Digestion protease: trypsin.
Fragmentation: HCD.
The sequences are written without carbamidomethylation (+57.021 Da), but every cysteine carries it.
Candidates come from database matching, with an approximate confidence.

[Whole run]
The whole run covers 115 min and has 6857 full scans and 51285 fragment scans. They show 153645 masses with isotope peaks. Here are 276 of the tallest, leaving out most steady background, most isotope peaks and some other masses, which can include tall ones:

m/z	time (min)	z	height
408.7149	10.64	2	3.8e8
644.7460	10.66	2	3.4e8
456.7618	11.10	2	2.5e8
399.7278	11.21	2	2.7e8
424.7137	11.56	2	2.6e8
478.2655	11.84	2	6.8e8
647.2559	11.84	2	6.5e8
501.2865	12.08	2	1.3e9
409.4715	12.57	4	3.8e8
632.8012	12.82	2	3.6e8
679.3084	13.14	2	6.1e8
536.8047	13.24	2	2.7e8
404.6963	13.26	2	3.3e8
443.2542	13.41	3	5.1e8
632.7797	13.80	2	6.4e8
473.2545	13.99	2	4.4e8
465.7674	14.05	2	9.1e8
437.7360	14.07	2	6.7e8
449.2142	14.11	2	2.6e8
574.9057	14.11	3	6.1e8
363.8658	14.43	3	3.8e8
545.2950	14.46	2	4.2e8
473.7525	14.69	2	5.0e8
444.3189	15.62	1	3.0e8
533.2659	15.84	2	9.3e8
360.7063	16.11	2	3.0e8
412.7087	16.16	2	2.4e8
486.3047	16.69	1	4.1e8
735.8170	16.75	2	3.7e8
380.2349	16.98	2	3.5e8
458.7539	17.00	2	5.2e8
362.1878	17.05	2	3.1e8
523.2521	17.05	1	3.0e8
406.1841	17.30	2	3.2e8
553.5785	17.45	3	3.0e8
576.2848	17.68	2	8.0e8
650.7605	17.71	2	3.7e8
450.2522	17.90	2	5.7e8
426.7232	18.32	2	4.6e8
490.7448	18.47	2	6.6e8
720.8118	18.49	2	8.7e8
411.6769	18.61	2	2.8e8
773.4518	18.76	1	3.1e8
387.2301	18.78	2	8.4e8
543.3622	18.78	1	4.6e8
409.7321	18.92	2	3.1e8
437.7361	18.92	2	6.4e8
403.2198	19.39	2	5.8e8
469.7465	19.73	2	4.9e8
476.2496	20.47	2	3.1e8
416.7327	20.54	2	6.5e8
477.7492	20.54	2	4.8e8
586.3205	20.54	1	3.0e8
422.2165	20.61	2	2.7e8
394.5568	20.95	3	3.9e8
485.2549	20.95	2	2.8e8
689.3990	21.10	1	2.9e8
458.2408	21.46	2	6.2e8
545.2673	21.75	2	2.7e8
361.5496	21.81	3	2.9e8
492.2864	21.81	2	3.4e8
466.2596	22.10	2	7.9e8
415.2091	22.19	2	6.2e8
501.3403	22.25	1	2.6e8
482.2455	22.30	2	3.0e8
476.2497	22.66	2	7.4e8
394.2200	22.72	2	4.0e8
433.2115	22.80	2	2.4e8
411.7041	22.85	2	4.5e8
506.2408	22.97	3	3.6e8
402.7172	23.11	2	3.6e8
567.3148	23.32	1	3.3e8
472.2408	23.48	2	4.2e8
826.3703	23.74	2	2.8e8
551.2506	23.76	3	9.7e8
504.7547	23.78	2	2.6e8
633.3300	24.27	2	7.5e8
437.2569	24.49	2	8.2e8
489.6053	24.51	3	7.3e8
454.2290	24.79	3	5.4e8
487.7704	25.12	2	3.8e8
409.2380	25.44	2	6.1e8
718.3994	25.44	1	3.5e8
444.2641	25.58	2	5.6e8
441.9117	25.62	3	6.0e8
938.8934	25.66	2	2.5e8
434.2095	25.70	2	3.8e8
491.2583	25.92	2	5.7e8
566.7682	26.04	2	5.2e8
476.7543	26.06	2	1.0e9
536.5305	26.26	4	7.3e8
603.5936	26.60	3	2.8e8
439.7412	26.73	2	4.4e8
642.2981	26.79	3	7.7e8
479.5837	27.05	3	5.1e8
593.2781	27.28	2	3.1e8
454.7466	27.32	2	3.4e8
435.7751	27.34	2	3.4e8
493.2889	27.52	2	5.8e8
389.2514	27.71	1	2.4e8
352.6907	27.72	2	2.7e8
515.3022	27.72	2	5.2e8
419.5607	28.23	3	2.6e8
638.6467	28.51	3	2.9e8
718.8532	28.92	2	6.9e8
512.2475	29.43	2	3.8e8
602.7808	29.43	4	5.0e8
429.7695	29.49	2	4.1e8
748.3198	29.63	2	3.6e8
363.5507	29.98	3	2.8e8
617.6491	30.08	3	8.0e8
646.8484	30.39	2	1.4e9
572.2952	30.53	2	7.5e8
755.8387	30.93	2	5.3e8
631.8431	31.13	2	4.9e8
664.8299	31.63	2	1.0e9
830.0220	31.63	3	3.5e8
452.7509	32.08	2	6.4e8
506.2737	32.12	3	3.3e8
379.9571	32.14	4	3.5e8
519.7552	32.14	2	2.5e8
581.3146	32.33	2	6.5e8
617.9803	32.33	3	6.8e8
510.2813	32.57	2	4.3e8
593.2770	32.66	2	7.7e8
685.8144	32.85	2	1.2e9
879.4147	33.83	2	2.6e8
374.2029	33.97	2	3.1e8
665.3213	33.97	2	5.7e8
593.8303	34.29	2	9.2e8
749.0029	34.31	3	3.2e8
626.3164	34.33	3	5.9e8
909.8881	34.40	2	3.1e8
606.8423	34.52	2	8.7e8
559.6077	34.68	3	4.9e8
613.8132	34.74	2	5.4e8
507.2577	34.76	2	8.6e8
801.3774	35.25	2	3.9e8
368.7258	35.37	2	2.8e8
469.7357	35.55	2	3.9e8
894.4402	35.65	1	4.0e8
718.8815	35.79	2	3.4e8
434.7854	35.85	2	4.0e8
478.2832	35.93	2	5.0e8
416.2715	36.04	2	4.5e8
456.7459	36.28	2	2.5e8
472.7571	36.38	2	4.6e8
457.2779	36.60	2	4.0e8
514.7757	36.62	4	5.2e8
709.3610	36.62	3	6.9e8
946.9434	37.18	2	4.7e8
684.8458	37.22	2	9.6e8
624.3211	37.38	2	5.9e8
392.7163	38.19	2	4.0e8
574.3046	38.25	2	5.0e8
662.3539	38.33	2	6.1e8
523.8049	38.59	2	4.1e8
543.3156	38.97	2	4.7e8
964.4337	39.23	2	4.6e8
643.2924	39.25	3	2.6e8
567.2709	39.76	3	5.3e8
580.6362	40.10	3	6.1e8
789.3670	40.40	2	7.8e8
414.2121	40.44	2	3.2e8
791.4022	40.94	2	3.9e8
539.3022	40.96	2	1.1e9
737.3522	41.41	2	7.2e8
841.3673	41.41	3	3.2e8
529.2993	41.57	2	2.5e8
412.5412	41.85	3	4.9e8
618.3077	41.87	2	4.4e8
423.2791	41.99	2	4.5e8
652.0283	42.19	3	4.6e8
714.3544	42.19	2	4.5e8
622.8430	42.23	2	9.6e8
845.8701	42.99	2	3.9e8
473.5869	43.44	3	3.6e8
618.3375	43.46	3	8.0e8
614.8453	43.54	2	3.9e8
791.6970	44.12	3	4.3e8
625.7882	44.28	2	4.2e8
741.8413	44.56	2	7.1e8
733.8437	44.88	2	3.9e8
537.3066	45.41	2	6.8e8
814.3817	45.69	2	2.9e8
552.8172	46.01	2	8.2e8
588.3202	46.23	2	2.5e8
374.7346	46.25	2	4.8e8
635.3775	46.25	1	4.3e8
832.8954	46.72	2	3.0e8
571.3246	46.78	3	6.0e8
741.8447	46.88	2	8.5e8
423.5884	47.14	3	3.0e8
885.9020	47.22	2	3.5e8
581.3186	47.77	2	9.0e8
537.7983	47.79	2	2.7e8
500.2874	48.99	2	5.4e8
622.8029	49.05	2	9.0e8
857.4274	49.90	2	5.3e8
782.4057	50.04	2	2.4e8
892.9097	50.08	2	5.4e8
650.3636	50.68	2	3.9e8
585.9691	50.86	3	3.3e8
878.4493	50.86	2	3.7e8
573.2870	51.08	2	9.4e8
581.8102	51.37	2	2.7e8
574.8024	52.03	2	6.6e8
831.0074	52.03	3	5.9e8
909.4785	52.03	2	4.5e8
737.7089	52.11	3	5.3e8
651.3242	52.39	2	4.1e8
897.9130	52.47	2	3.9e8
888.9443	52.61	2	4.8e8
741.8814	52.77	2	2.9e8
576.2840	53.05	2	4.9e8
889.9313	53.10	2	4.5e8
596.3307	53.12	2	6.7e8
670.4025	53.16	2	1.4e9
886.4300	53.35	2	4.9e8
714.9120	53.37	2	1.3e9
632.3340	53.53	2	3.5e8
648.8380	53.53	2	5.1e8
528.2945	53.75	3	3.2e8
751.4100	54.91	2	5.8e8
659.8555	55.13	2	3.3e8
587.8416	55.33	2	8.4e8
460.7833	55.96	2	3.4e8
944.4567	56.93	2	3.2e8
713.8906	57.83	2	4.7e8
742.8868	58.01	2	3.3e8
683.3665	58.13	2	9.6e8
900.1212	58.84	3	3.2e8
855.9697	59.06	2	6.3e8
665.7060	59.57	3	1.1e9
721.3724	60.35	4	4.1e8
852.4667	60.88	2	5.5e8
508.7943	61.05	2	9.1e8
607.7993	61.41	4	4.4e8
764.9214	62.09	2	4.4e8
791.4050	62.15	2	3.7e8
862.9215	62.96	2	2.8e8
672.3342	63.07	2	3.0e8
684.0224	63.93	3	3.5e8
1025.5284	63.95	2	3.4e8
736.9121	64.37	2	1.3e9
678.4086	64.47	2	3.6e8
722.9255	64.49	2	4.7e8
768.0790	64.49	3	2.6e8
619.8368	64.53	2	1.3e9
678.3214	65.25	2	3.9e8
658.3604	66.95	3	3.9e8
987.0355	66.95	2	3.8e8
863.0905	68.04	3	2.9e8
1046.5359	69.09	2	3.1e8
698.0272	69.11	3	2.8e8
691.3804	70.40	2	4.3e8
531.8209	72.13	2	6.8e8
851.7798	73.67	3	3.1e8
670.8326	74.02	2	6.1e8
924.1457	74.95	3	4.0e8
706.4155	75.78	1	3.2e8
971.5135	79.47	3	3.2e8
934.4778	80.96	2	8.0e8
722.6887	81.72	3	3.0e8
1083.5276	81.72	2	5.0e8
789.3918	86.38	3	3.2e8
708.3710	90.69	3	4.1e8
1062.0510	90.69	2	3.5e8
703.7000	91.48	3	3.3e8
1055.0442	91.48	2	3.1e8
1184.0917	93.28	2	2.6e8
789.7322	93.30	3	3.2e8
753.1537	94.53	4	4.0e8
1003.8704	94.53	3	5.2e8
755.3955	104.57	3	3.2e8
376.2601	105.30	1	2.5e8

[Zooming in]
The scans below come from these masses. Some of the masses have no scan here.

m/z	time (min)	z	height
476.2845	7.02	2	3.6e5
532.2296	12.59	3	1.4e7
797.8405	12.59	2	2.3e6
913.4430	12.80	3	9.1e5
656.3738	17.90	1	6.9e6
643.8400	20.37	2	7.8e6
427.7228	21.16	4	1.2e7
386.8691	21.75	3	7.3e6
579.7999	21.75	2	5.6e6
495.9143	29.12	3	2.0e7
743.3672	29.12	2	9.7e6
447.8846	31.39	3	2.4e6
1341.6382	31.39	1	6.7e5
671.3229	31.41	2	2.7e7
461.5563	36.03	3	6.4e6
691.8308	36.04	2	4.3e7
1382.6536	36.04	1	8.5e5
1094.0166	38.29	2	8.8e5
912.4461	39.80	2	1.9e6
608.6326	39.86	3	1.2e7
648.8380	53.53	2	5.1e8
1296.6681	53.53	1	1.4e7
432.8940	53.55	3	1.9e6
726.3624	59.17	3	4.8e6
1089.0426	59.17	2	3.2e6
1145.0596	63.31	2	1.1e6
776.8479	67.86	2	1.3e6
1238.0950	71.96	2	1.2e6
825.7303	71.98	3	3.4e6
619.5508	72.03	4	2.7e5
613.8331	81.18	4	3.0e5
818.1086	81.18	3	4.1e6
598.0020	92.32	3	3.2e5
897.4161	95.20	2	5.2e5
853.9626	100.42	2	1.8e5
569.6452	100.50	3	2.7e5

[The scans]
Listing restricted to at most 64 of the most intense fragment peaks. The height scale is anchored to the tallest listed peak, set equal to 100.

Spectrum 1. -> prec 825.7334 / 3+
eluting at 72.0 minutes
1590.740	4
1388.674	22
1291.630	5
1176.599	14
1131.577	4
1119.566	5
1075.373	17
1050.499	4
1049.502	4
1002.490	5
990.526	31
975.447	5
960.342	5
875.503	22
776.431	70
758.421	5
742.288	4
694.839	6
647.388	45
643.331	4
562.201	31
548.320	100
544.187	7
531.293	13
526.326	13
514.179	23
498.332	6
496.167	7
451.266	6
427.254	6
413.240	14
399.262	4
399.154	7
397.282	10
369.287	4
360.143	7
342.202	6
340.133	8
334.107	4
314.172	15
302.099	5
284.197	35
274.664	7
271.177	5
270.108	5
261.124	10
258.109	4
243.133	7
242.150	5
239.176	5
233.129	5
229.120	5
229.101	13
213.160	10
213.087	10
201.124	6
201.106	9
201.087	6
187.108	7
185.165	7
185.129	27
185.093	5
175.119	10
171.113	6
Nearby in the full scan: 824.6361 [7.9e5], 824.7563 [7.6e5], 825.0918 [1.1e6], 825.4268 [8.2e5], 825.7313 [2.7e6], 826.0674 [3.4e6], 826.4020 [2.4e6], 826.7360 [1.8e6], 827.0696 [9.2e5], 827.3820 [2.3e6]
Likeliest peptide: ALVLEPMMSDPDGEDVEVPYIR
Probability correct: 0.99
Peak annotations: 548.320 = y4+, 776.431 = y6+, 647.388 = y5+, 284.197 = b3+, 990.526 = y8+, 562.201 = int PMMSD, 185.129 = b2+, 514.179 = int PDGED, 1388.674 = y12+, 875.503 = y7+, 1176.599 = y10+, 229.101 = int PM, 531.293 = y4-NH3+, 526.326 = b5+, 175.119 = y1+, 397.282 = b4+, 213.160 = int LV, 213.087 = int DP, 261.124 = int PY, 201.106 = int PM-CO, 243.133 = int LE, 185.165 = int LV-CO, 360.143 = int PMM, 399.154 = int PDGE, 274.664 = y4++, 201.124 = int VE-CO, 342.202 = int VLE, 498.332 = a5+, 451.266 = y3+, 694.839 = y12++, 1119.566 = y9+, 1291.630 = y11+, 233.129 = int PY-CO, 229.120 = int VE, 975.447 = y17++, 758.421 = y6-H2O+, 302.099 = int DGE, 185.093 = int DP-CO, 270.108 = int PDG, 271.177 = y2-NH3+, 369.287 = a4+, 1590.740 = y14+, 334.107 = int MSD

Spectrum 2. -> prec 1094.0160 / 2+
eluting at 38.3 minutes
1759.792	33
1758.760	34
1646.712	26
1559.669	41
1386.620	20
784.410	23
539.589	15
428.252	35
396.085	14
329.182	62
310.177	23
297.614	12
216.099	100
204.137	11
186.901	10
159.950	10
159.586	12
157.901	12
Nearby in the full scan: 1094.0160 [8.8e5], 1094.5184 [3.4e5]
Likeliest peptide: SQLVLSGDYSHCSSQNLYK with an M+1 precursor
Probability correct: 0.90
Peak annotations: 216.099 = b2+, 329.182 = b3+, 428.252 = b4+, 1758.760 = y15+, 310.177 = y2+, 1386.620 = y11+

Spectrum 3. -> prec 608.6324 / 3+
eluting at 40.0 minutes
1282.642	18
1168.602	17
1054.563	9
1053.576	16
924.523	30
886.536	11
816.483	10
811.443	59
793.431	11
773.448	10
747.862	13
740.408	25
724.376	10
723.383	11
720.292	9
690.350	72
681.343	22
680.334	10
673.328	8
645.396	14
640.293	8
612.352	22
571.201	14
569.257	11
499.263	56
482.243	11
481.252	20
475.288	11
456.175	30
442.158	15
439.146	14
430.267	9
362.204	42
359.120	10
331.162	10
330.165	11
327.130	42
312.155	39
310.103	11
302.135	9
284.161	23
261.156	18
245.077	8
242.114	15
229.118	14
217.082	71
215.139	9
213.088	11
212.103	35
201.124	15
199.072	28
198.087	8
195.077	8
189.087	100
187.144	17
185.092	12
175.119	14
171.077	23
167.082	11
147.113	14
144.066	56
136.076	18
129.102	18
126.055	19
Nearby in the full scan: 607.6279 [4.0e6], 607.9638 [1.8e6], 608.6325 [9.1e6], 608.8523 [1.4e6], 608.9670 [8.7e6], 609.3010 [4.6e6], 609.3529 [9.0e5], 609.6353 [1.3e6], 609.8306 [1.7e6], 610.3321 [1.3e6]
Likeliest peptide: DTLDPNDELAQIHTNK
Probability correct: 0.99
Peak annotations: 189.087 = a2+, 690.350 = y12++, 217.082 = b2+, 811.443 = y7+, 499.263 = y4+, 327.130 = int DPN, 362.204 = y3+, 312.155 = b3-H2O+, 212.103 = int PN, 456.175 = int PNDE, 924.523 = y8+, 199.072 = b2-H2O+, 740.408 = y6+, 681.343 = y12-H2O++, 612.352 = y5+, 481.252 = y4-H2O+, 1282.642 = y11+, 261.156 = y2+, 129.102 = y1-H2O+, 187.144 = int TL-CO, 1168.602 = y10+, 1053.576 = y9+, 201.124 = int LD-CO, 442.158 = int DPND, 147.113 = y1+, 229.118 = int LD, 747.862 = y13++, 185.092 = int DP-CO, 330.165 = b3+, 213.088 = int DP, 569.257 = int PNDEL, 723.383 = y6-NH3+, 793.431 = y7-H2O+, 359.120 = int NDE, 215.139 = int TL, 640.293 = int PNDELA, 245.077 = int DE

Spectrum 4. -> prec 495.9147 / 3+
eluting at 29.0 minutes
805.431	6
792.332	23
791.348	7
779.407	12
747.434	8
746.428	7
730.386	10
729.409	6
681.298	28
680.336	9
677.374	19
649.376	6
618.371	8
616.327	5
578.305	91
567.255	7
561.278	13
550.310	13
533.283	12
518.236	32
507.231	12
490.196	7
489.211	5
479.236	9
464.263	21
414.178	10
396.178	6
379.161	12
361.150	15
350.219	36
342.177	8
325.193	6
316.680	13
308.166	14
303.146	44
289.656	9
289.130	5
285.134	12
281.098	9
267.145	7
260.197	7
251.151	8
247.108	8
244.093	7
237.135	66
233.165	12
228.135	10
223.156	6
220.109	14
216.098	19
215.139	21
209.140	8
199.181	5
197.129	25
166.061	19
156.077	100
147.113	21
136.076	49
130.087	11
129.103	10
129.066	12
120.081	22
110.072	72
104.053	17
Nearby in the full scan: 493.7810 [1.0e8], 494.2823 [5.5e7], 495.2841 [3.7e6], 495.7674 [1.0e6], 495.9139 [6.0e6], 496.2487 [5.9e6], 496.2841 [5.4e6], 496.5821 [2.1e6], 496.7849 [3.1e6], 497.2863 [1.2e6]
Likeliest peptide: VHINNVQYSQFH
Probability correct: 0.99
Peak annotations: 156.077 = y1+, 578.305 = b5+, 110.072 = H immonium, 237.135 = b2+, 136.076 = Y immonium, 303.146 = y2+, 350.219 = b3+, 518.236 = y4+, 681.298 = y5+, 792.332 = y6-NH3+, 120.081 = F immonium, 464.263 = b4+, 677.374 = b6+, 216.098 = int SQ, 361.150 = int QYS-H2O, 550.310 = a5+, 561.278 = b5-NH3+, 379.161 = int QYS, 285.134 = y2-H2O+, 414.178 = y3-NH3+, 228.135 = int IN, 479.236 = int HINN, 289.656 = b5++, 342.177 = int INN, 251.151 = int HI, 209.140 = a2+, 791.348 = y6-H2O+, 649.376 = a6+, 223.156 = int HI-CO, 396.178 = y6-H2O++, 805.431 = b7+

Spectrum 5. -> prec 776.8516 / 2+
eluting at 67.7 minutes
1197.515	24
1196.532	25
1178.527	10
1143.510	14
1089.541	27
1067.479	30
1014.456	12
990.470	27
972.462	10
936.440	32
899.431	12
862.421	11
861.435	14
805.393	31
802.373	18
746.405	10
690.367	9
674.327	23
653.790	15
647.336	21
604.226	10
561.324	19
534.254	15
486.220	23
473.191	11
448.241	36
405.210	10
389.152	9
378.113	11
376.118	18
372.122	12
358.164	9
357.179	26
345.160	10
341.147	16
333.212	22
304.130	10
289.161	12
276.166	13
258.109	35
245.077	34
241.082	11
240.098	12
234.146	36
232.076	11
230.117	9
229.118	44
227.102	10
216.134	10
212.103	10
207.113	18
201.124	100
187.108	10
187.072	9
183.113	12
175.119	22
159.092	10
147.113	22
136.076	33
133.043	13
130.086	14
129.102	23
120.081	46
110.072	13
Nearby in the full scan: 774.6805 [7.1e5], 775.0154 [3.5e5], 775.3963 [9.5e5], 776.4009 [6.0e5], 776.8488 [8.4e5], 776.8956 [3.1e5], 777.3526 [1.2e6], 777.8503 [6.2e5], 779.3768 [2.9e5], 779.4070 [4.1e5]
Likeliest peptide: DLQEMMDEIDVSK
Probability correct: 0.99
Peak annotations: 201.124 = a2+, 229.118 = b2+, 234.146 = y2+, 448.241 = y4+, 258.109 = int QE, 245.077 = int DE, 936.440 = y8+, 805.393 = y7+, 1067.479 = y9+, 357.179 = b3+, 1196.532 = y10+, 486.220 = b4+, 129.102 = y1-H2O+, 333.212 = y3+, 147.113 = y1+, 561.324 = y5+, 376.118 = int MDE, 653.790 = y11-H2O++, 130.086 = y1-NH3+, 240.098 = int QE-H2O, 473.191 = int DEID, 378.113 = int MMD, 216.134 = y2-H2O+, 187.108 = int VS, 690.367 = y6+, 358.164 = int DEI, 389.152 = int QEM

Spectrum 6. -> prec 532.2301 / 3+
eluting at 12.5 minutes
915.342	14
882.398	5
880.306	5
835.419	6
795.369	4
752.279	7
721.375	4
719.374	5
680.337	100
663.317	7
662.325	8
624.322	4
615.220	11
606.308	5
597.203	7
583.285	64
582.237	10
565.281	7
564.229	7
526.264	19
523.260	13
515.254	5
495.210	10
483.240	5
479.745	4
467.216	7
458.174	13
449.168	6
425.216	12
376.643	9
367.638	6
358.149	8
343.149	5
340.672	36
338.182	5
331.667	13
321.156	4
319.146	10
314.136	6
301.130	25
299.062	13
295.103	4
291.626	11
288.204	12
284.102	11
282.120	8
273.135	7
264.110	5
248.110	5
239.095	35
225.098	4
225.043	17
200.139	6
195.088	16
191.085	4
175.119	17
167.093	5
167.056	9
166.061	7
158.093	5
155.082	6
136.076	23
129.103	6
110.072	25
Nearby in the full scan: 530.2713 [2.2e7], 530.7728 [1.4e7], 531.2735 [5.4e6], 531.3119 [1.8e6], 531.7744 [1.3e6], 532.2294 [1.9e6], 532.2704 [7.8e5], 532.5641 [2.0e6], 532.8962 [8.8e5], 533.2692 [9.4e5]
Likeliest peptide: YHGHSMSDPGTSYR
Probability correct: 0.99
Peak annotations: 680.337 = y6+, 583.285 = y5+, 340.672 = y6++, 301.130 = b2+, 110.072 = H immonium, 136.076 = Y immonium, 526.264 = y4+, 175.119 = y1+, 195.088 = int HG, 915.342 = b8+, 331.667 = y6-H2O++, 458.174 = b8++, 425.216 = y3+, 291.626 = b5++, 495.210 = b4+, 582.237 = b5+, 282.120 = int GHS, 662.325 = y6-H2O+, 358.149 = b3+, 564.229 = b5-H2O+, 273.135 = a2+, 663.317 = y6-NH3+, 467.216 = a4+, 565.281 = y5-H2O+, 449.168 = b8-H2O++, 155.082 = int PG, 158.093 = y1-NH3+, 248.110 = b4++, 264.110 = int GHS-H2O, 338.182 = y2+, 167.093 = int HG-CO, 882.398 = y8+, 795.369 = y7+, 225.098 = int HS, 321.156 = y2-NH3+

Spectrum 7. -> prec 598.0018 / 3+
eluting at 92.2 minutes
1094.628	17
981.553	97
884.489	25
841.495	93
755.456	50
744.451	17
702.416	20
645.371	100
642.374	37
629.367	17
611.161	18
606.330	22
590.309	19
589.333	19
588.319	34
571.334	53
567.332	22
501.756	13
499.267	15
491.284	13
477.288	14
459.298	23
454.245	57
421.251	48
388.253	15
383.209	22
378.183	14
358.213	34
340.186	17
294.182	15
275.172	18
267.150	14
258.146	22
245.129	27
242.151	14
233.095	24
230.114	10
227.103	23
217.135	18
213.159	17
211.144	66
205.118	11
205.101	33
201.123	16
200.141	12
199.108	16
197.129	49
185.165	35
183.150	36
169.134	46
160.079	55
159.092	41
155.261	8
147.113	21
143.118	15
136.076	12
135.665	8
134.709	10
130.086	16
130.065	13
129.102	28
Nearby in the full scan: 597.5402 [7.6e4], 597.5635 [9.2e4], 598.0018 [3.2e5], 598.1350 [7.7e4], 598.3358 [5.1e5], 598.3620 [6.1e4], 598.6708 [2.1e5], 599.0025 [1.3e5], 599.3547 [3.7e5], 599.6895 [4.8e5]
Likeliest peptide: MTPLFFTLPVWALQK
Probability correct: 0.99
Peak annotations: 645.371 = y5+, 841.495 = y7+, 454.245 = int PVWA, 421.251 = y7++, 159.092 = W immonium, 358.213 = int PLF, 205.101 = a2+, 129.102 = y1-H2O+, 233.095 = b2+, 459.298 = y4+, 606.330 = int PLFFT, 383.209 = int PVW, 567.332 = int PVWAL, 258.146 = y2-NH3+, 147.113 = y1+, 590.309 = b5+, 275.172 = y2+, 744.451 = y6+, 130.086 = y1-NH3+, 499.267 = int WALQ, 388.253 = y3+

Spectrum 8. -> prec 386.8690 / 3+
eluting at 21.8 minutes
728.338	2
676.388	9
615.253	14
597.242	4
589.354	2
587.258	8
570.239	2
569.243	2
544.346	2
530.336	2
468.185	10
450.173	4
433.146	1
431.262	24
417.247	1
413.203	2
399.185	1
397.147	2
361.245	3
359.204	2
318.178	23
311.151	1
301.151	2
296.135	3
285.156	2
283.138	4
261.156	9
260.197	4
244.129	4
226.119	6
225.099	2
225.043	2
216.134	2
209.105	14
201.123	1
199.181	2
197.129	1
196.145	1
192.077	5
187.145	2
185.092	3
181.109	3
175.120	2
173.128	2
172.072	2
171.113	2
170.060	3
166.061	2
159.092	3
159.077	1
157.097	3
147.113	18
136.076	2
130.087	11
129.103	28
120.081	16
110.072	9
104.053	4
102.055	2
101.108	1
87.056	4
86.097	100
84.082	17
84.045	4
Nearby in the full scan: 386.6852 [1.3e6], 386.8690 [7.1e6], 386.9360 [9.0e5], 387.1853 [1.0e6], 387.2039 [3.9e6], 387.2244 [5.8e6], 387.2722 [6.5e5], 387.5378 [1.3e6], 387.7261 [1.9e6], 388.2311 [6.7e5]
Likeliest peptide: AHSGDFIIGNK
Probability correct: 0.99
Peak annotations: 86.097 = L/I immonium, 129.103 = y1-H2O+, 431.262 = y4+, 318.178 = y3+, 147.113 = y1+, 84.082 = K-NH3 immonium, 120.081 = F immonium, 209.105 = b2+, 615.253 = b6+, 130.087 = y1-NH3+, 468.185 = b5+, 110.072 = H immonium, 261.156 = y2+, 587.258 = a6+, 597.242 = b6-H2O+, 450.173 = b5-H2O+, 244.129 = y2-NH3+, 87.056 = N immonium, 181.109 = a2+, 296.135 = b3+, 397.147 = int HSGD, 171.113 = int IG, 216.134 = y4++, 301.151 = y3-NH3+, 285.156 = int IGN, 728.338 = b7+, 544.346 = y5+, 225.099 = int HS, 172.072 = int GN, 101.108 = K immonium

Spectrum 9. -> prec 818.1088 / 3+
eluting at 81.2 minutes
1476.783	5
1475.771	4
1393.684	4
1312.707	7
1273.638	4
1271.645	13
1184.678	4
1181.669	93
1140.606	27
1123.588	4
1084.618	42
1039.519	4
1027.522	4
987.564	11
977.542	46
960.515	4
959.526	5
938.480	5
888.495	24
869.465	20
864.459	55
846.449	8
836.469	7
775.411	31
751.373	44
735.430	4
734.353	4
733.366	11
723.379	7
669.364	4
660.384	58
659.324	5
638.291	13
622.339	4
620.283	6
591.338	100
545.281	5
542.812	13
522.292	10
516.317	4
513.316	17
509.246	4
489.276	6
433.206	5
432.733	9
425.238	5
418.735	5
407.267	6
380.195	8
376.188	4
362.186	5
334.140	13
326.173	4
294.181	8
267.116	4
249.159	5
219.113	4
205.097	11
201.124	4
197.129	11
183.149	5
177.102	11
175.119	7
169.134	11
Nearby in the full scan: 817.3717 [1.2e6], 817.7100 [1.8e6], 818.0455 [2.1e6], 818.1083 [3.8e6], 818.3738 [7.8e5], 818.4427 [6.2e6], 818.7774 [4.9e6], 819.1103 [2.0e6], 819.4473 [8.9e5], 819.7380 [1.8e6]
Likeliest peptide: EIHSGNLIIYMPPVLDFPAAVR
Probability correct: 0.99
Peak annotations: 591.338 = y11++, 1181.669 = y11+, 660.384 = y6+, 864.459 = b8+, 977.542 = b9+, 751.373 = b7+, 1084.618 = y10+, 775.411 = y7+, 1140.606 = b10+, 888.495 = y8+, 513.316 = y5+, 638.291 = b6+, 542.812 = y10++, 1271.645 = b11+, 169.134 = int PV-CO, 987.564 = y9+, 197.129 = int PV, 522.292 = int PPVLD, 432.733 = b8++, 380.195 = b3+, 294.181 = int PPV, 846.449 = b8-H2O+, 1312.707 = y12+, 175.119 = y1+, 723.379 = a7+, 836.469 = a8+, 407.267 = int PPVL, 620.283 = b6-H2O+, 489.276 = b9++, 1476.783 = y13+ isotope, 959.526 = b9-H2O+, 425.238 = int PVLD, 362.186 = b3-H2O+, 376.188 = b7++, 960.515 = b9-NH3+, 734.353 = b7-NH3+, 669.364 = int PPVLDF, 1475.771 = y13+, 1123.588 = b10-NH3+

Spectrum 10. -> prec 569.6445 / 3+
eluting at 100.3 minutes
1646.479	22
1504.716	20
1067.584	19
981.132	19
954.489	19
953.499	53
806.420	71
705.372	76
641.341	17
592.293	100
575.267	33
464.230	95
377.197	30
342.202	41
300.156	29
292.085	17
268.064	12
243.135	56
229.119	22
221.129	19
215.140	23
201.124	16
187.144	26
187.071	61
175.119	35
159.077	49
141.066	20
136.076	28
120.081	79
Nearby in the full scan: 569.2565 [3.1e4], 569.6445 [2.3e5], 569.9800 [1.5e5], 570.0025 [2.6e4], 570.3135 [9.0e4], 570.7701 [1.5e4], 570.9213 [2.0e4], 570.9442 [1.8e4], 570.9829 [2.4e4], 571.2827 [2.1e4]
Likeliest peptide: GELEVLLFTLQSAMR
Probability correct: 0.99
Peak annotations: 592.293 = y5+, 464.230 = y4+, 120.081 = F immonium, 705.372 = y6+, 806.420 = y7+, 187.071 = b2+, 243.135 = int EL, 953.499 = y8+, 159.077 = a2+, 342.202 = int LEV, 175.119 = y1+, 575.267 = y5-NH3+, 377.197 = y3+, 300.156 = b3+, 187.144 = int TL-CO, 215.140 = int TL, 229.119 = int EV, 201.124 = int EV-CO

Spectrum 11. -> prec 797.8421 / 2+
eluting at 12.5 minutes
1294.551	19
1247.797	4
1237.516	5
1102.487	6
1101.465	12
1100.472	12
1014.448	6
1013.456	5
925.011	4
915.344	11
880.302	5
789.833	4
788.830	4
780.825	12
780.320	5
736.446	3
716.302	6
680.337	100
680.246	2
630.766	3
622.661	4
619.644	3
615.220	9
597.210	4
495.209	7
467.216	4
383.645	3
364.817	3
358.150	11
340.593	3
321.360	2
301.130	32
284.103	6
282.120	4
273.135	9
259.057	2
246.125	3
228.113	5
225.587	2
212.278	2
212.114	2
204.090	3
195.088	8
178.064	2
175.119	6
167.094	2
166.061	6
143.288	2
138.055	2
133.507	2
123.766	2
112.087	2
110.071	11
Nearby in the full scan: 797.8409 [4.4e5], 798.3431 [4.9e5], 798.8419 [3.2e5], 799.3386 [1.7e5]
Same neutral mass as scan 6, in a different charge state and at about the same time. Shared peaks include scan 6's b2+, b3+, b4+, b8+, y1+ and y6+.
Likeliest peptide: YHGHSMSDPGTSYR
Probability correct: 0.99
Peak annotations: 680.337 = y6+, 301.130 = b2+, 1294.551 = y12+, 1100.472 = y10+, 110.071 = H immonium, 358.150 = b3+, 915.344 = b8+, 273.135 = a2+, 195.088 = int HG, 495.209 = b4+, 716.302 = y13++, 175.119 = y1+, 1237.516 = y11+, 282.120 = int GHS, 788.830 = precursor-H2O++, 467.216 = a4+, 167.094 = int HG-CO, 112.087 = R-NH3 immonium

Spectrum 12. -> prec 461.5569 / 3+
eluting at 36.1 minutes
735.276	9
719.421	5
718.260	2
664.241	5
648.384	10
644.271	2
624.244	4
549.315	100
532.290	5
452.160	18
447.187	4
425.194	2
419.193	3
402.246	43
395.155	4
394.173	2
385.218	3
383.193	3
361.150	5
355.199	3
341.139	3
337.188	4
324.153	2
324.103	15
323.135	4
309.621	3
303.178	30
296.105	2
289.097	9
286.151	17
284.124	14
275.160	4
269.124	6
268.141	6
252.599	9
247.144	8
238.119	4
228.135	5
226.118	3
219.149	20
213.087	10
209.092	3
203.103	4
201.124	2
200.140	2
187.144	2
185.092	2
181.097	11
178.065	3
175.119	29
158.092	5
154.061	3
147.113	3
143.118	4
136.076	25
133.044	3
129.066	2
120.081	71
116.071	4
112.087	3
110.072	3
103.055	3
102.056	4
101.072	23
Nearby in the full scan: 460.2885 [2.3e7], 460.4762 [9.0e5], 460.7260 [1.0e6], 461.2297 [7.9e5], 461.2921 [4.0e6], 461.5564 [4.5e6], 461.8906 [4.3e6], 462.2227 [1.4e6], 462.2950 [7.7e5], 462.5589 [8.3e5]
Likeliest peptide: YCQPDAVFVQR
Probability correct: 0.99
Peak annotations: 549.315 = y4+, 120.081 = F immonium, 402.246 = y3+, 303.178 = y2+, 175.119 = y1+, 136.076 = Y immonium, 101.072 = Q immonium, 219.149 = int VF-CO, 452.160 = b3+, 286.151 = y2-NH3+, 324.103 = b2+, 284.124 = int PDA, 648.384 = y5+, 213.087 = int PD, 735.276 = b6+, 289.097 = int CQ, 247.144 = int VF, 719.421 = y6+, 228.135 = int VQ, 664.241 = b5+, 532.290 = y4-NH3+, 158.092 = y1-NH3+, 275.160 = y4++, 112.087 = R-NH3 immonium, 133.044 = C(cam) immonium, 385.218 = y3-NH3+, 226.118 = int QP, 383.193 = int PDAV, 200.140 = int VQ-CO, 296.105 = a2+, 185.092 = int PD-CO

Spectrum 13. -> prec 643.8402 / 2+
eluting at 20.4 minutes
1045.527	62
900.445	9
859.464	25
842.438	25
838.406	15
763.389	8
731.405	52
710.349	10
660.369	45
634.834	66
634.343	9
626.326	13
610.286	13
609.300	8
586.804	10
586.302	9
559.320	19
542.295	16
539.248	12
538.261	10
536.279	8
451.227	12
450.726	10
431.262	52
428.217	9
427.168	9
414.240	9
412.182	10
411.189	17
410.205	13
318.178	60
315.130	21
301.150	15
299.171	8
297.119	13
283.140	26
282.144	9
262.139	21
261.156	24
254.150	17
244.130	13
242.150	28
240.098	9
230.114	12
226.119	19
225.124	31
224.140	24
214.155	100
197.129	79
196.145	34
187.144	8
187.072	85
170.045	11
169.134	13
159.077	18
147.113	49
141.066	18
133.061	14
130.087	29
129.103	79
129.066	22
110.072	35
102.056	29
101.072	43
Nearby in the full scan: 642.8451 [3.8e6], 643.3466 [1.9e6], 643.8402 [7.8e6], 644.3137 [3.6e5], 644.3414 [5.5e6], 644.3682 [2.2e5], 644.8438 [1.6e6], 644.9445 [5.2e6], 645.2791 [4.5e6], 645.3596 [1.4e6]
Likeliest peptide: QLGEQATQLGNK
Probability correct: 0.99
Peak annotations: 214.155 = a2+, 187.072 = int GE, 129.103 = y1-H2O+, 634.834 = precursor-H2O++, 1045.527 = y10+, 318.178 = y3+, 731.405 = y7+, 431.262 = y4+, 147.113 = y1+, 660.369 = y6+, 101.072 = a1+, 225.124 = b2-NH3+, 130.087 = y1-NH3+, 102.056 = E immonium, 242.150 = b2+, 842.438 = y8-NH3+, 859.464 = y8+, 224.140 = b2-H2O+, 261.156 = y2+, 315.130 = int GEQ, 559.320 = y5+, 159.077 = int GE-CO, 411.189 = b4-NH3+, 542.295 = y5-NH3+, 301.150 = y3-NH3+, 838.406 = b8-H2O+, 610.286 = b6-NH3+, 244.130 = y2-NH3+, 297.119 = int GEQ-H2O, 410.205 = b4-H2O+, 539.248 = b5-NH3+, 230.114 = int TQ, 538.261 = b5-H2O+, 710.349 = b7-H2O+, 282.144 = b3-NH3+, 428.217 = b4+, 414.240 = y4-NH3+, 609.300 = b6-H2O+, 299.171 = b3+

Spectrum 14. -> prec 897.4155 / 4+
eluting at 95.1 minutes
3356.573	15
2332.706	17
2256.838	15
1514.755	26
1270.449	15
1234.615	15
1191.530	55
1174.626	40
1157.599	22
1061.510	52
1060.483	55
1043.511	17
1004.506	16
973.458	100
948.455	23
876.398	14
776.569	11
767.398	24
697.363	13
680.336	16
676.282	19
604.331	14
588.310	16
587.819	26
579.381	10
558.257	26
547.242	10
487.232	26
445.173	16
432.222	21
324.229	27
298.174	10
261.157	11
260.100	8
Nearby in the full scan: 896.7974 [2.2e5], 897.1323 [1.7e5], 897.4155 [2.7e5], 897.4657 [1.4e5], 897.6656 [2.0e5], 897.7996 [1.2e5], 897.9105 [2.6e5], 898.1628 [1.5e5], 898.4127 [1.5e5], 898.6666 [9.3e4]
Likeliest peptide: no reliable match

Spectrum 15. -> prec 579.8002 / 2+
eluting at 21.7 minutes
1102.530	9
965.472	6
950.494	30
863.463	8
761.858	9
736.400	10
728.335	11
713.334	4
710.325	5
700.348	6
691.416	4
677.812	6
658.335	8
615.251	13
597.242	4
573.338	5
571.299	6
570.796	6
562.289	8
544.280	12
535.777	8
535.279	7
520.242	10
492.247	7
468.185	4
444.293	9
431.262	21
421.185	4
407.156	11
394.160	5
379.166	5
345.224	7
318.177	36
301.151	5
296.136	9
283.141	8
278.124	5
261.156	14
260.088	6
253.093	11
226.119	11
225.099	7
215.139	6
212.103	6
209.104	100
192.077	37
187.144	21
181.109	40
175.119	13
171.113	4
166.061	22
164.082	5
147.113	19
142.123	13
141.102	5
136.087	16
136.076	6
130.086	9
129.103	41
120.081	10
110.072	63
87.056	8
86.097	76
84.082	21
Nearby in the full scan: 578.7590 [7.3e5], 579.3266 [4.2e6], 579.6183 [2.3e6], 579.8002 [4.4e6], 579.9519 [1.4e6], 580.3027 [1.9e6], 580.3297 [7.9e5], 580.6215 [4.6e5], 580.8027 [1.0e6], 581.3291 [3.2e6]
Same neutral mass as scan 8, at another charge and at about the same time. Recurring here: that scan's b3+, b5+, b6+, b7+, y1+, y2+, y3+ and y4+.
Likeliest peptide: AHSGDFIIGNK
Probability correct: 0.99
Peak annotations: 209.104 = b2+, 86.097 = L/I immonium, 110.072 = H immonium, 129.103 = y1-H2O+, 181.109 = a2+, 318.177 = y3+, 950.494 = y9+, 84.082 = K-NH3 immonium, 431.262 = y4+, 147.113 = y1+, 261.156 = y2+, 615.251 = b6+, 544.280 = y10++, 728.335 = b7+, 407.156 = int SGDF, 120.081 = F immonium, 296.136 = b3+, 130.086 = y1-NH3+, 863.463 = y8+, 87.056 = N immonium, 535.777 = y10-H2O++ isotope, 225.099 = int HS, 535.279 = y10-H2O++, 570.796 = precursor-H2O++, 571.299 = precursor-H2O++ isotope, 260.088 = int SGD, 278.124 = b3-H2O+, 710.325 = b7-H2O+, 301.151 = y3-NH3+, 468.185 = b5+, 171.113 = int IG, 597.242 = b6-H2O+, 691.416 = y6+
Likely also present: ITPAHDHNDYEVGIR/3 at m/z 579.62, with 175.119 = y1+, 215.139 = b2+, 345.224 = y3+, 444.293 = y4+, 573.338 = y5+, 736.400 = y6+, 965.472 = y8+, 1102.530 = y9+

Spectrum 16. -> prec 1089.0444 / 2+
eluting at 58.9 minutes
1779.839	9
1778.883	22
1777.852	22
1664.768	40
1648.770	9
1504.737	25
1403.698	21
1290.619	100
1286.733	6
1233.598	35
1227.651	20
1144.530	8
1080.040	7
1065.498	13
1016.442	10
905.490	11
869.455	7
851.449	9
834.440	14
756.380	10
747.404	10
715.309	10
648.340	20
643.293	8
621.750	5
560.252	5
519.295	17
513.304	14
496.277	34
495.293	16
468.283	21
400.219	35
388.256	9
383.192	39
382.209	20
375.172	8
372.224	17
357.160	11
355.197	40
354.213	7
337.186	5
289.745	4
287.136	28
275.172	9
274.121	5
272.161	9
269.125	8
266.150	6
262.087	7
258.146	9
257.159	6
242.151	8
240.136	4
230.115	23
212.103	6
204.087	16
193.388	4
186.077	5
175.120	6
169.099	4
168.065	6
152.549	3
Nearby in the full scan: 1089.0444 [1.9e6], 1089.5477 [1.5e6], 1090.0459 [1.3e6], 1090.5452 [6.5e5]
Likeliest peptide: QTGIICTIGPACASVEMLQK
Probability correct: 0.99
Peak annotations: 1290.619 = y12+, 1664.768 = y15+, 383.192 = b4-NH3+, 400.219 = b4+, 1233.598 = y11+, 496.277 = b5-NH3+, 287.136 = b3+, 1504.737 = y14+, 230.115 = b2+, 1777.852 = y16+, 1403.698 = y13+, 382.209 = b4-H2O+, 648.340 = y5+, 372.224 = a4+, 519.295 = y4+, 495.293 = b5-H2O+, 513.304 = b5+, 834.440 = y7+, 1065.498 = y9+, 905.490 = y8+, 357.160 = int ICT-H2O, 756.380 = b7-H2O+, 747.404 = y6+, 388.256 = y3+, 275.172 = y2+, 272.161 = int TGI, 258.146 = y2-NH3+, 375.172 = int ICT, 269.125 = b3-H2O+, 242.151 = int LQ, 1080.040 = precursor-H2O++, 262.087 = int CT, 869.455 = b8-H2O+, 257.159 = y2-H2O+, 212.103 = b2-H2O+, 274.121 = int IC, 560.252 = y10-NH3++, 169.099 = int PA

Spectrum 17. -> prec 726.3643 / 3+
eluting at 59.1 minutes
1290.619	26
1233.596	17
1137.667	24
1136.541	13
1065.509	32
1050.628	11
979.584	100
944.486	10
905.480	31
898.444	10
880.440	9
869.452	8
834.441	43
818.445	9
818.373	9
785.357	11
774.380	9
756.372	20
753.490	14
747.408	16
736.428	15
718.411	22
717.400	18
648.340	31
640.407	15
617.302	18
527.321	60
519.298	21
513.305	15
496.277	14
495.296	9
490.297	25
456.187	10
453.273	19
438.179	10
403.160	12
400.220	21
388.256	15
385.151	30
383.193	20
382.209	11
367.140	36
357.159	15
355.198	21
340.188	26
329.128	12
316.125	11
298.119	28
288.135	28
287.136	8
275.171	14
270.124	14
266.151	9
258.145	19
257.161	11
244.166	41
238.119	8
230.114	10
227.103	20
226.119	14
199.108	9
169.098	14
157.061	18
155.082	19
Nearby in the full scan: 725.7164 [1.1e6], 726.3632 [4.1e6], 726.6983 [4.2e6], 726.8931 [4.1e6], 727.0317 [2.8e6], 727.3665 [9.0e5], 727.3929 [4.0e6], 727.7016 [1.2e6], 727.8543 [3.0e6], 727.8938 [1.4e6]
The same neutral mass as scan 16, in a different charge state and at about the same time. Shared peaks include that scan's y4+, y5+, y6+, y7+, y8+, y9+, y11+ and y12+.
Likeliest peptide: QTGIICTIGPACASVEMLQK
Probability correct: 0.99
Peak annotations: 834.441 = y7+, 1065.509 = y9+, 905.480 = y8+, 648.340 = y5+, 1290.619 = y12+, 519.298 = y4+, 400.220 = b4+, 383.193 = b4-NH3+, 756.372 = b7-H2O+, 258.145 = y2-NH3+, 617.302 = y11++, 1233.596 = y11+, 747.408 = y6+, 388.256 = y3+, 513.305 = b5+, 226.119 = int GPA, 275.171 = y2+, 496.277 = b5-NH3+, 1136.541 = y10+, 329.128 = int PAC, 257.161 = y2-H2O+, 382.209 = b4-H2O+, 230.114 = b2+, 944.486 = b9+, 495.296 = b5-H2O+, 880.440 = y16-H2O++, 774.380 = b7+, 869.452 = b8-H2O+, 287.136 = b3+
Likely also present: EWSAPELLPSVPK/2 at m/z 726.89, with 244.166 = y2+, 403.160 = b3+, 527.321 = y5+, 640.407 = y6+, 753.490 = y7+, 979.584 = y9+, 1050.628 = y10+

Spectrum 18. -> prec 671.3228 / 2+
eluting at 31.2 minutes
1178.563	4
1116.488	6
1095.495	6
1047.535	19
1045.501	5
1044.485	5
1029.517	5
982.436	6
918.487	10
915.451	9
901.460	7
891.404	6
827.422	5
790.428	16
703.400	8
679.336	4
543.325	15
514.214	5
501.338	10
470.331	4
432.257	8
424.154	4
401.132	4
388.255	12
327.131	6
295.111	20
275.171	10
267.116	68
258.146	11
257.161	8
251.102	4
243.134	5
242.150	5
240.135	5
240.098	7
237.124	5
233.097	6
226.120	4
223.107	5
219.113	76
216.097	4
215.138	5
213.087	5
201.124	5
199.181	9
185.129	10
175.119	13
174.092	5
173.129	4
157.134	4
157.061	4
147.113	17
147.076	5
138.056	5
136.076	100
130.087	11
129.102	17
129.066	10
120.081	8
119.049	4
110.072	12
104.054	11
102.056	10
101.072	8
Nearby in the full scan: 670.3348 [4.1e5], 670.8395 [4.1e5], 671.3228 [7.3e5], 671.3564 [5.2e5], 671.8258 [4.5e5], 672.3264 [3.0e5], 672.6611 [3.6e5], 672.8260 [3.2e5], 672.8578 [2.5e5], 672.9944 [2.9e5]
Likeliest peptide: YMEQSSDLLQK
Probability correct: 0.99
Peak annotations: 136.076 = Y immonium, 267.116 = a2+, 295.111 = b2+, 1047.535 = y9+, 147.113 = y1+, 129.102 = y1-H2O+, 790.428 = y7+, 388.255 = y3+, 258.146 = y2-NH3+, 130.087 = y1-NH3+, 104.054 = M immonium, 102.056 = E immonium, 275.171 = y2+, 501.338 = y4+, 918.487 = y8+, 257.161 = y2-H2O+, 101.072 = Q immonium, 703.400 = y6+, 901.460 = y8-NH3+, 242.150 = int LQ, 1029.517 = y9-H2O+, 424.154 = b3+, 216.097 = int QS, 1178.563 = y10+

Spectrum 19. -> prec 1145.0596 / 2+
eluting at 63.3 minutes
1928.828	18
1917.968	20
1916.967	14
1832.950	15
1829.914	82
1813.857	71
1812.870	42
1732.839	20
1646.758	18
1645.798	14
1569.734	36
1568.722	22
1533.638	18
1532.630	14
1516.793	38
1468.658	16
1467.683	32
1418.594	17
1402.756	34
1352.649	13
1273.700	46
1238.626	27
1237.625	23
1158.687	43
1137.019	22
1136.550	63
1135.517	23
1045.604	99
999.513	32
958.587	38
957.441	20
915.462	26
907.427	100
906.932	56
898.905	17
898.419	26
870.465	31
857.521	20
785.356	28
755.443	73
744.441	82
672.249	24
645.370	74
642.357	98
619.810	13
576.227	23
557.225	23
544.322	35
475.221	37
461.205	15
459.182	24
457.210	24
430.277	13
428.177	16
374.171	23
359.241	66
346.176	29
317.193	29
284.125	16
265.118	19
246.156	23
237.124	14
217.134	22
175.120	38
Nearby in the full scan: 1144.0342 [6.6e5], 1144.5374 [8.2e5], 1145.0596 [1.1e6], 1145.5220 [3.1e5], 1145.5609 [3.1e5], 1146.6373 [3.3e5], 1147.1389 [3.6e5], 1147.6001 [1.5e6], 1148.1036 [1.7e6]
Likeliest peptide: ADGQSPSENEDISTIVTNIAAR with an M+1 precursor
Probability correct: 0.99
Peak annotations: 1045.604 = y10+, 1829.914 = y17+, 744.441 = y7+, 645.370 = y6+, 1273.700 = y12+, 1158.687 = y11+, 1812.870 = y17-NH3+, 1516.793 = y14+, 175.120 = y1+, 958.587 = y9+, 544.322 = y5+, 1402.756 = y13+, 317.193 = y3+, 915.462 = y17++, 672.249 = int PSENED, 459.182 = b5+, 246.156 = y2+, 857.521 = y8+, 1732.839 = y16+, 1917.968 = y18+ isotope, 428.177 = int PSEN, 1916.967 = y18+, 430.277 = y4+

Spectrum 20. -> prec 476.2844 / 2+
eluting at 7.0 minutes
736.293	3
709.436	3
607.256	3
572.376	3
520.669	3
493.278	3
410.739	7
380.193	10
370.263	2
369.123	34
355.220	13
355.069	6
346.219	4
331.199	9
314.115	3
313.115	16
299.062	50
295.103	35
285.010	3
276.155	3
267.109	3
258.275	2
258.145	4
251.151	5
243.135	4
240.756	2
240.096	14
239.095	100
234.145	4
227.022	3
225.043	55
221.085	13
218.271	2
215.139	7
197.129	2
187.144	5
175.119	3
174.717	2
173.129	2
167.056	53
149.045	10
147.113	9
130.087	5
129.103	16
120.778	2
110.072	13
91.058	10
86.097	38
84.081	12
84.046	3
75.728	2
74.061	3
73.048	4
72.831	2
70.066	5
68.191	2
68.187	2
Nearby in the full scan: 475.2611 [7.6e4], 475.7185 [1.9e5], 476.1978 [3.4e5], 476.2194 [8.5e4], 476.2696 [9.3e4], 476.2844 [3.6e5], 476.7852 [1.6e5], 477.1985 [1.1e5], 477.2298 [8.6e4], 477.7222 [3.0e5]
Likeliest peptide: IEHIKPSK
Probability correct: 0.99
Peak annotations: 86.097 = L/I immonium, 129.103 = y1-H2O+, 110.072 = H immonium, 355.220 = y6++, 84.081 = K-NH3 immonium, 380.193 = b3+, 147.113 = y1+, 331.199 = y3+, 215.139 = a2+, 410.739 = y7-H2O++, 70.066 = P immonium, 130.087 = y1-NH3+, 346.219 = y6-H2O++, 243.135 = b2+, 234.145 = y2+, 572.376 = y5+, 84.046 = E-H2O immonium, 709.436 = y6+, 493.278 = b4+

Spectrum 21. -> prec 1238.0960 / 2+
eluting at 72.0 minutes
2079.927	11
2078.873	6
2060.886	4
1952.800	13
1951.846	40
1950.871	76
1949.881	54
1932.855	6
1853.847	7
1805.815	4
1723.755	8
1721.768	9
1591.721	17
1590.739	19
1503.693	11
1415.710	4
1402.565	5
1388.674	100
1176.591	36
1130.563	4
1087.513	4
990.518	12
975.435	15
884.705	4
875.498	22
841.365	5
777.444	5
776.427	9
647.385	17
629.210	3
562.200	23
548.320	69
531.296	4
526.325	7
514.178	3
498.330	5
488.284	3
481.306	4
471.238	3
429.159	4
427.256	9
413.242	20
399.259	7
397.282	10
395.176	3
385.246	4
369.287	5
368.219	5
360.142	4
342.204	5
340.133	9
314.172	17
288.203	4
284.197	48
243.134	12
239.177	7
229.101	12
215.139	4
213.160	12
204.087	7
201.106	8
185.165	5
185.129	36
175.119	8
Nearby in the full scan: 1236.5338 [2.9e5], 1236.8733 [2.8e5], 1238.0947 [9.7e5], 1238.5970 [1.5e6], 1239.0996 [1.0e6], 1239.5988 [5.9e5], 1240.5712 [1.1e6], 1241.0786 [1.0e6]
Same neutral mass as scan 1, at another charge and at about the same time. Recurring here: that scan's y5+, y6+, y7+, y8+, y10+, y12+, y14+ and y17++.
Likeliest peptide: ALVLEPMMSDPDGEDVEVPYIR
Probability correct: 0.99
Peak annotations: 1388.674 = y12+, 1950.871 = y17+ isotope, 548.320 = y4+, 1949.881 = y17+, 284.197 = b3+, 1176.591 = y10+, 185.129 = b2+, 562.200 = int PMMSD, 875.498 = y7+, 1590.739 = y14+, 647.385 = y5+, 975.435 = y17++, 213.160 = int LV, 229.101 = int PM, 990.518 = y8+, 243.134 = int LE, 1503.693 = y13+, 397.282 = b4+, 1721.768 = y15+, 776.427 = y6+, 201.106 = int PM-CO, 175.119 = y1+, 526.325 = b5+, 1932.855 = y17-NH3+, 185.165 = int LV-CO, 498.330 = a5+, 342.204 = int VLE, 369.287 = a4+, 2060.886 = y18-H2O+, 531.296 = y4-NH3+, 215.139 = int LE-CO, 360.142 = int PMM, 1087.513 = b10+, 288.203 = y2+, 514.178 = int PDGED

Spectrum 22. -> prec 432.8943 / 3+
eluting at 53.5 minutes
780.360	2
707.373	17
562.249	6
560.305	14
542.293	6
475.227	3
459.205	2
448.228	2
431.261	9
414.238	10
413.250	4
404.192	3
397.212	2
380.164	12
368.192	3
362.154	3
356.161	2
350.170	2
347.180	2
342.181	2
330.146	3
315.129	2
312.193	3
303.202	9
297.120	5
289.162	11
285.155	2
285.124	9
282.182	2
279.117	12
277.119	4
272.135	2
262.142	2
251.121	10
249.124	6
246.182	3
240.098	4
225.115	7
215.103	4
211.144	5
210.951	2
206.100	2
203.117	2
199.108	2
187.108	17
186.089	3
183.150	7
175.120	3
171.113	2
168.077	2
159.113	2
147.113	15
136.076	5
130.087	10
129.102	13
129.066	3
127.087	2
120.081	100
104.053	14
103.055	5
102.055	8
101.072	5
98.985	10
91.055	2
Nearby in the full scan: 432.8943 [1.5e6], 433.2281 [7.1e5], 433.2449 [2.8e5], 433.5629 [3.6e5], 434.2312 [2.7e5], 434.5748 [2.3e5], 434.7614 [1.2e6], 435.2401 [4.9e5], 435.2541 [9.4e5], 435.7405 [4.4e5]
Likeliest peptide: MFTPLFEQGVK
Probability correct: 0.99
Peak annotations: 120.081 = F immonium, 707.373 = y6+, 147.113 = y1+, 104.053 = M immonium, 560.305 = y5+, 129.102 = y1-H2O+, 279.117 = b2+, 380.164 = b3+, 414.238 = y4-NH3+, 251.121 = a2+, 130.087 = y1-NH3+, 431.261 = y4+, 303.202 = y3+, 102.055 = E immonium, 183.150 = int PL-CO, 249.124 = int FT, 542.293 = y5-H2O+, 211.144 = int PL, 297.120 = int EQG-H2O, 101.072 = Q immonium, 413.250 = y4-H2O+, 277.119 = int FE, 312.193 = int TPL, 186.089 = int QG, 246.182 = y2+, 362.154 = b3-H2O+, 315.129 = int EQG, 459.205 = b4-H2O+, 285.155 = int QGV, 199.108 = int TP, 171.113 = int TP-CO

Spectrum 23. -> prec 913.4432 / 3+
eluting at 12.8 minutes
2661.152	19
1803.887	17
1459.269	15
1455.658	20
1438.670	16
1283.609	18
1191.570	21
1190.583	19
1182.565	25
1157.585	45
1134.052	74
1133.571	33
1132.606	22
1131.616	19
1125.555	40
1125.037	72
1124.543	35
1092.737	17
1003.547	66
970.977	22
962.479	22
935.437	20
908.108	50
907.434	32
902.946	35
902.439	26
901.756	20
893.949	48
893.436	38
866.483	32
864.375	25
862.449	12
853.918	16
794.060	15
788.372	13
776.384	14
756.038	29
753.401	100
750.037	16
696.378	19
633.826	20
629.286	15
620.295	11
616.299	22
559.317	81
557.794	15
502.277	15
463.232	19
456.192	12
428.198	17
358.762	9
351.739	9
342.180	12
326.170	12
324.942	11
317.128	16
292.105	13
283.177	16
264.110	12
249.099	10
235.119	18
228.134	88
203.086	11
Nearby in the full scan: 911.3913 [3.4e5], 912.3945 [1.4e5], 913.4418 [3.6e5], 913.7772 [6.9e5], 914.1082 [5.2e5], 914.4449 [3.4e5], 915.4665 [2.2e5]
Likeliest peptide: GVAMNPVEHPHGGGNH[Oxidation]QHIGHPSTVR
Probability correct: 0.55
Also possible: GVAMNPVEHPH[Oxidation]GGGNHQHIGHPSTVR - 0.45
The site of the modification is ambiguous.
Peak annotations (best match): 753.401 = y7+, 228.134 = b3+, 559.317 = y5+, 1125.037 = y21-NH3++, 1003.547 = y9+, 893.436 = y17-H2O++, 1124.543 = y21-H2O++, 902.946 = y17++ isotope, 1133.571 = y21++, 866.483 = y8+, 907.434 = precursor-H2O+++, 902.439 = y17++, 1182.565 = b23++, 970.977 = y18++, 633.826 = y11-H2O++, 935.437 = b9+, 1190.583 = y22++, 696.378 = y6+, 1131.616 = y10+, 463.232 = int PVEH, 1283.609 = b13+, 235.119 = int HP, 1803.887 = y17+, 1438.670 = y13-NH3+, 317.128 = int AMN, 853.918 = y16++, 502.277 = y9++, 557.794 = y10-NH3++, 776.384 = y15-H2O++, 456.192 = b5-NH3+, 326.170 = int PVE, 203.086 = int AM

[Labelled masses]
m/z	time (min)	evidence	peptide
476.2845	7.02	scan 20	IEHIKPSK
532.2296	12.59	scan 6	YHGHSMSDPGTSYR
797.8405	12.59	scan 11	YHGHSMSDPGTSYR
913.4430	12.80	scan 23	GVAMNPVEHPHGGGNH[Oxidation]QHIGHPSTVR (site uncertain)
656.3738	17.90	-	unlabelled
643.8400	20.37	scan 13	QLGEQATQLGNK
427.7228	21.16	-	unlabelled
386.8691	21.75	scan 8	AHSGDFIIGNK
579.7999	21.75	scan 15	AHSGDFIIGNK
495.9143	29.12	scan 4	VHINNVQYSQFH
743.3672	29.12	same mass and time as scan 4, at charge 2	VHINNVQYSQFH
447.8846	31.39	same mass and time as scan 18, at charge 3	YMEQSSDLLQK
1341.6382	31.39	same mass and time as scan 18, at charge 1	YMEQSSDLLQK
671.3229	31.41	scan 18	YMEQSSDLLQK
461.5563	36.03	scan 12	YCQPDAVFVQR
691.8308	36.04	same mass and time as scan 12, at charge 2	YCQPDAVFVQR
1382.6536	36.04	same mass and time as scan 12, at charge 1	YCQPDAVFVQR
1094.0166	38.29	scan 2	SQLVLSGDYSHCSSQNLYK with an M+1 precursor
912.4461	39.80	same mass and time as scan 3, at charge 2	DTLDPNDELAQIHTNK
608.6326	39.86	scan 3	DTLDPNDELAQIHTNK
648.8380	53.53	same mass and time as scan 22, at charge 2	MFTPLFEQGVK
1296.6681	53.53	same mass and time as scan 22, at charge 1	MFTPLFEQGVK
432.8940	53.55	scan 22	MFTPLFEQGVK
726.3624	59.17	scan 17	QTGIICTIGPACASVEMLQK
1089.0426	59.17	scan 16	QTGIICTIGPACASVEMLQK
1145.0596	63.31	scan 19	ADGQSPSENEDISTIVTNIAAR with an M+1 precursor
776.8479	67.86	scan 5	DLQEMMDEIDVSK
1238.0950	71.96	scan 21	ALVLEPMMSDPDGEDVEVPYIR
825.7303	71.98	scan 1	ALVLEPMMSDPDGEDVEVPYIR
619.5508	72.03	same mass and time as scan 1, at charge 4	ALVLEPMMSDPDGEDVEVPYIR
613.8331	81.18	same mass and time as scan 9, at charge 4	EIHSGNLIIYMPPVLDFPAAVR
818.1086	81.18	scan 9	EIHSGNLIIYMPPVLDFPAAVR
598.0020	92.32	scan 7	MTPLFFTLPVWALQK
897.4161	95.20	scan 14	unlabelled
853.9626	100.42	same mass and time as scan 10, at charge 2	GELEVLLFTLQSAMR
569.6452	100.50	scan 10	GELEVLLFTLQSAMR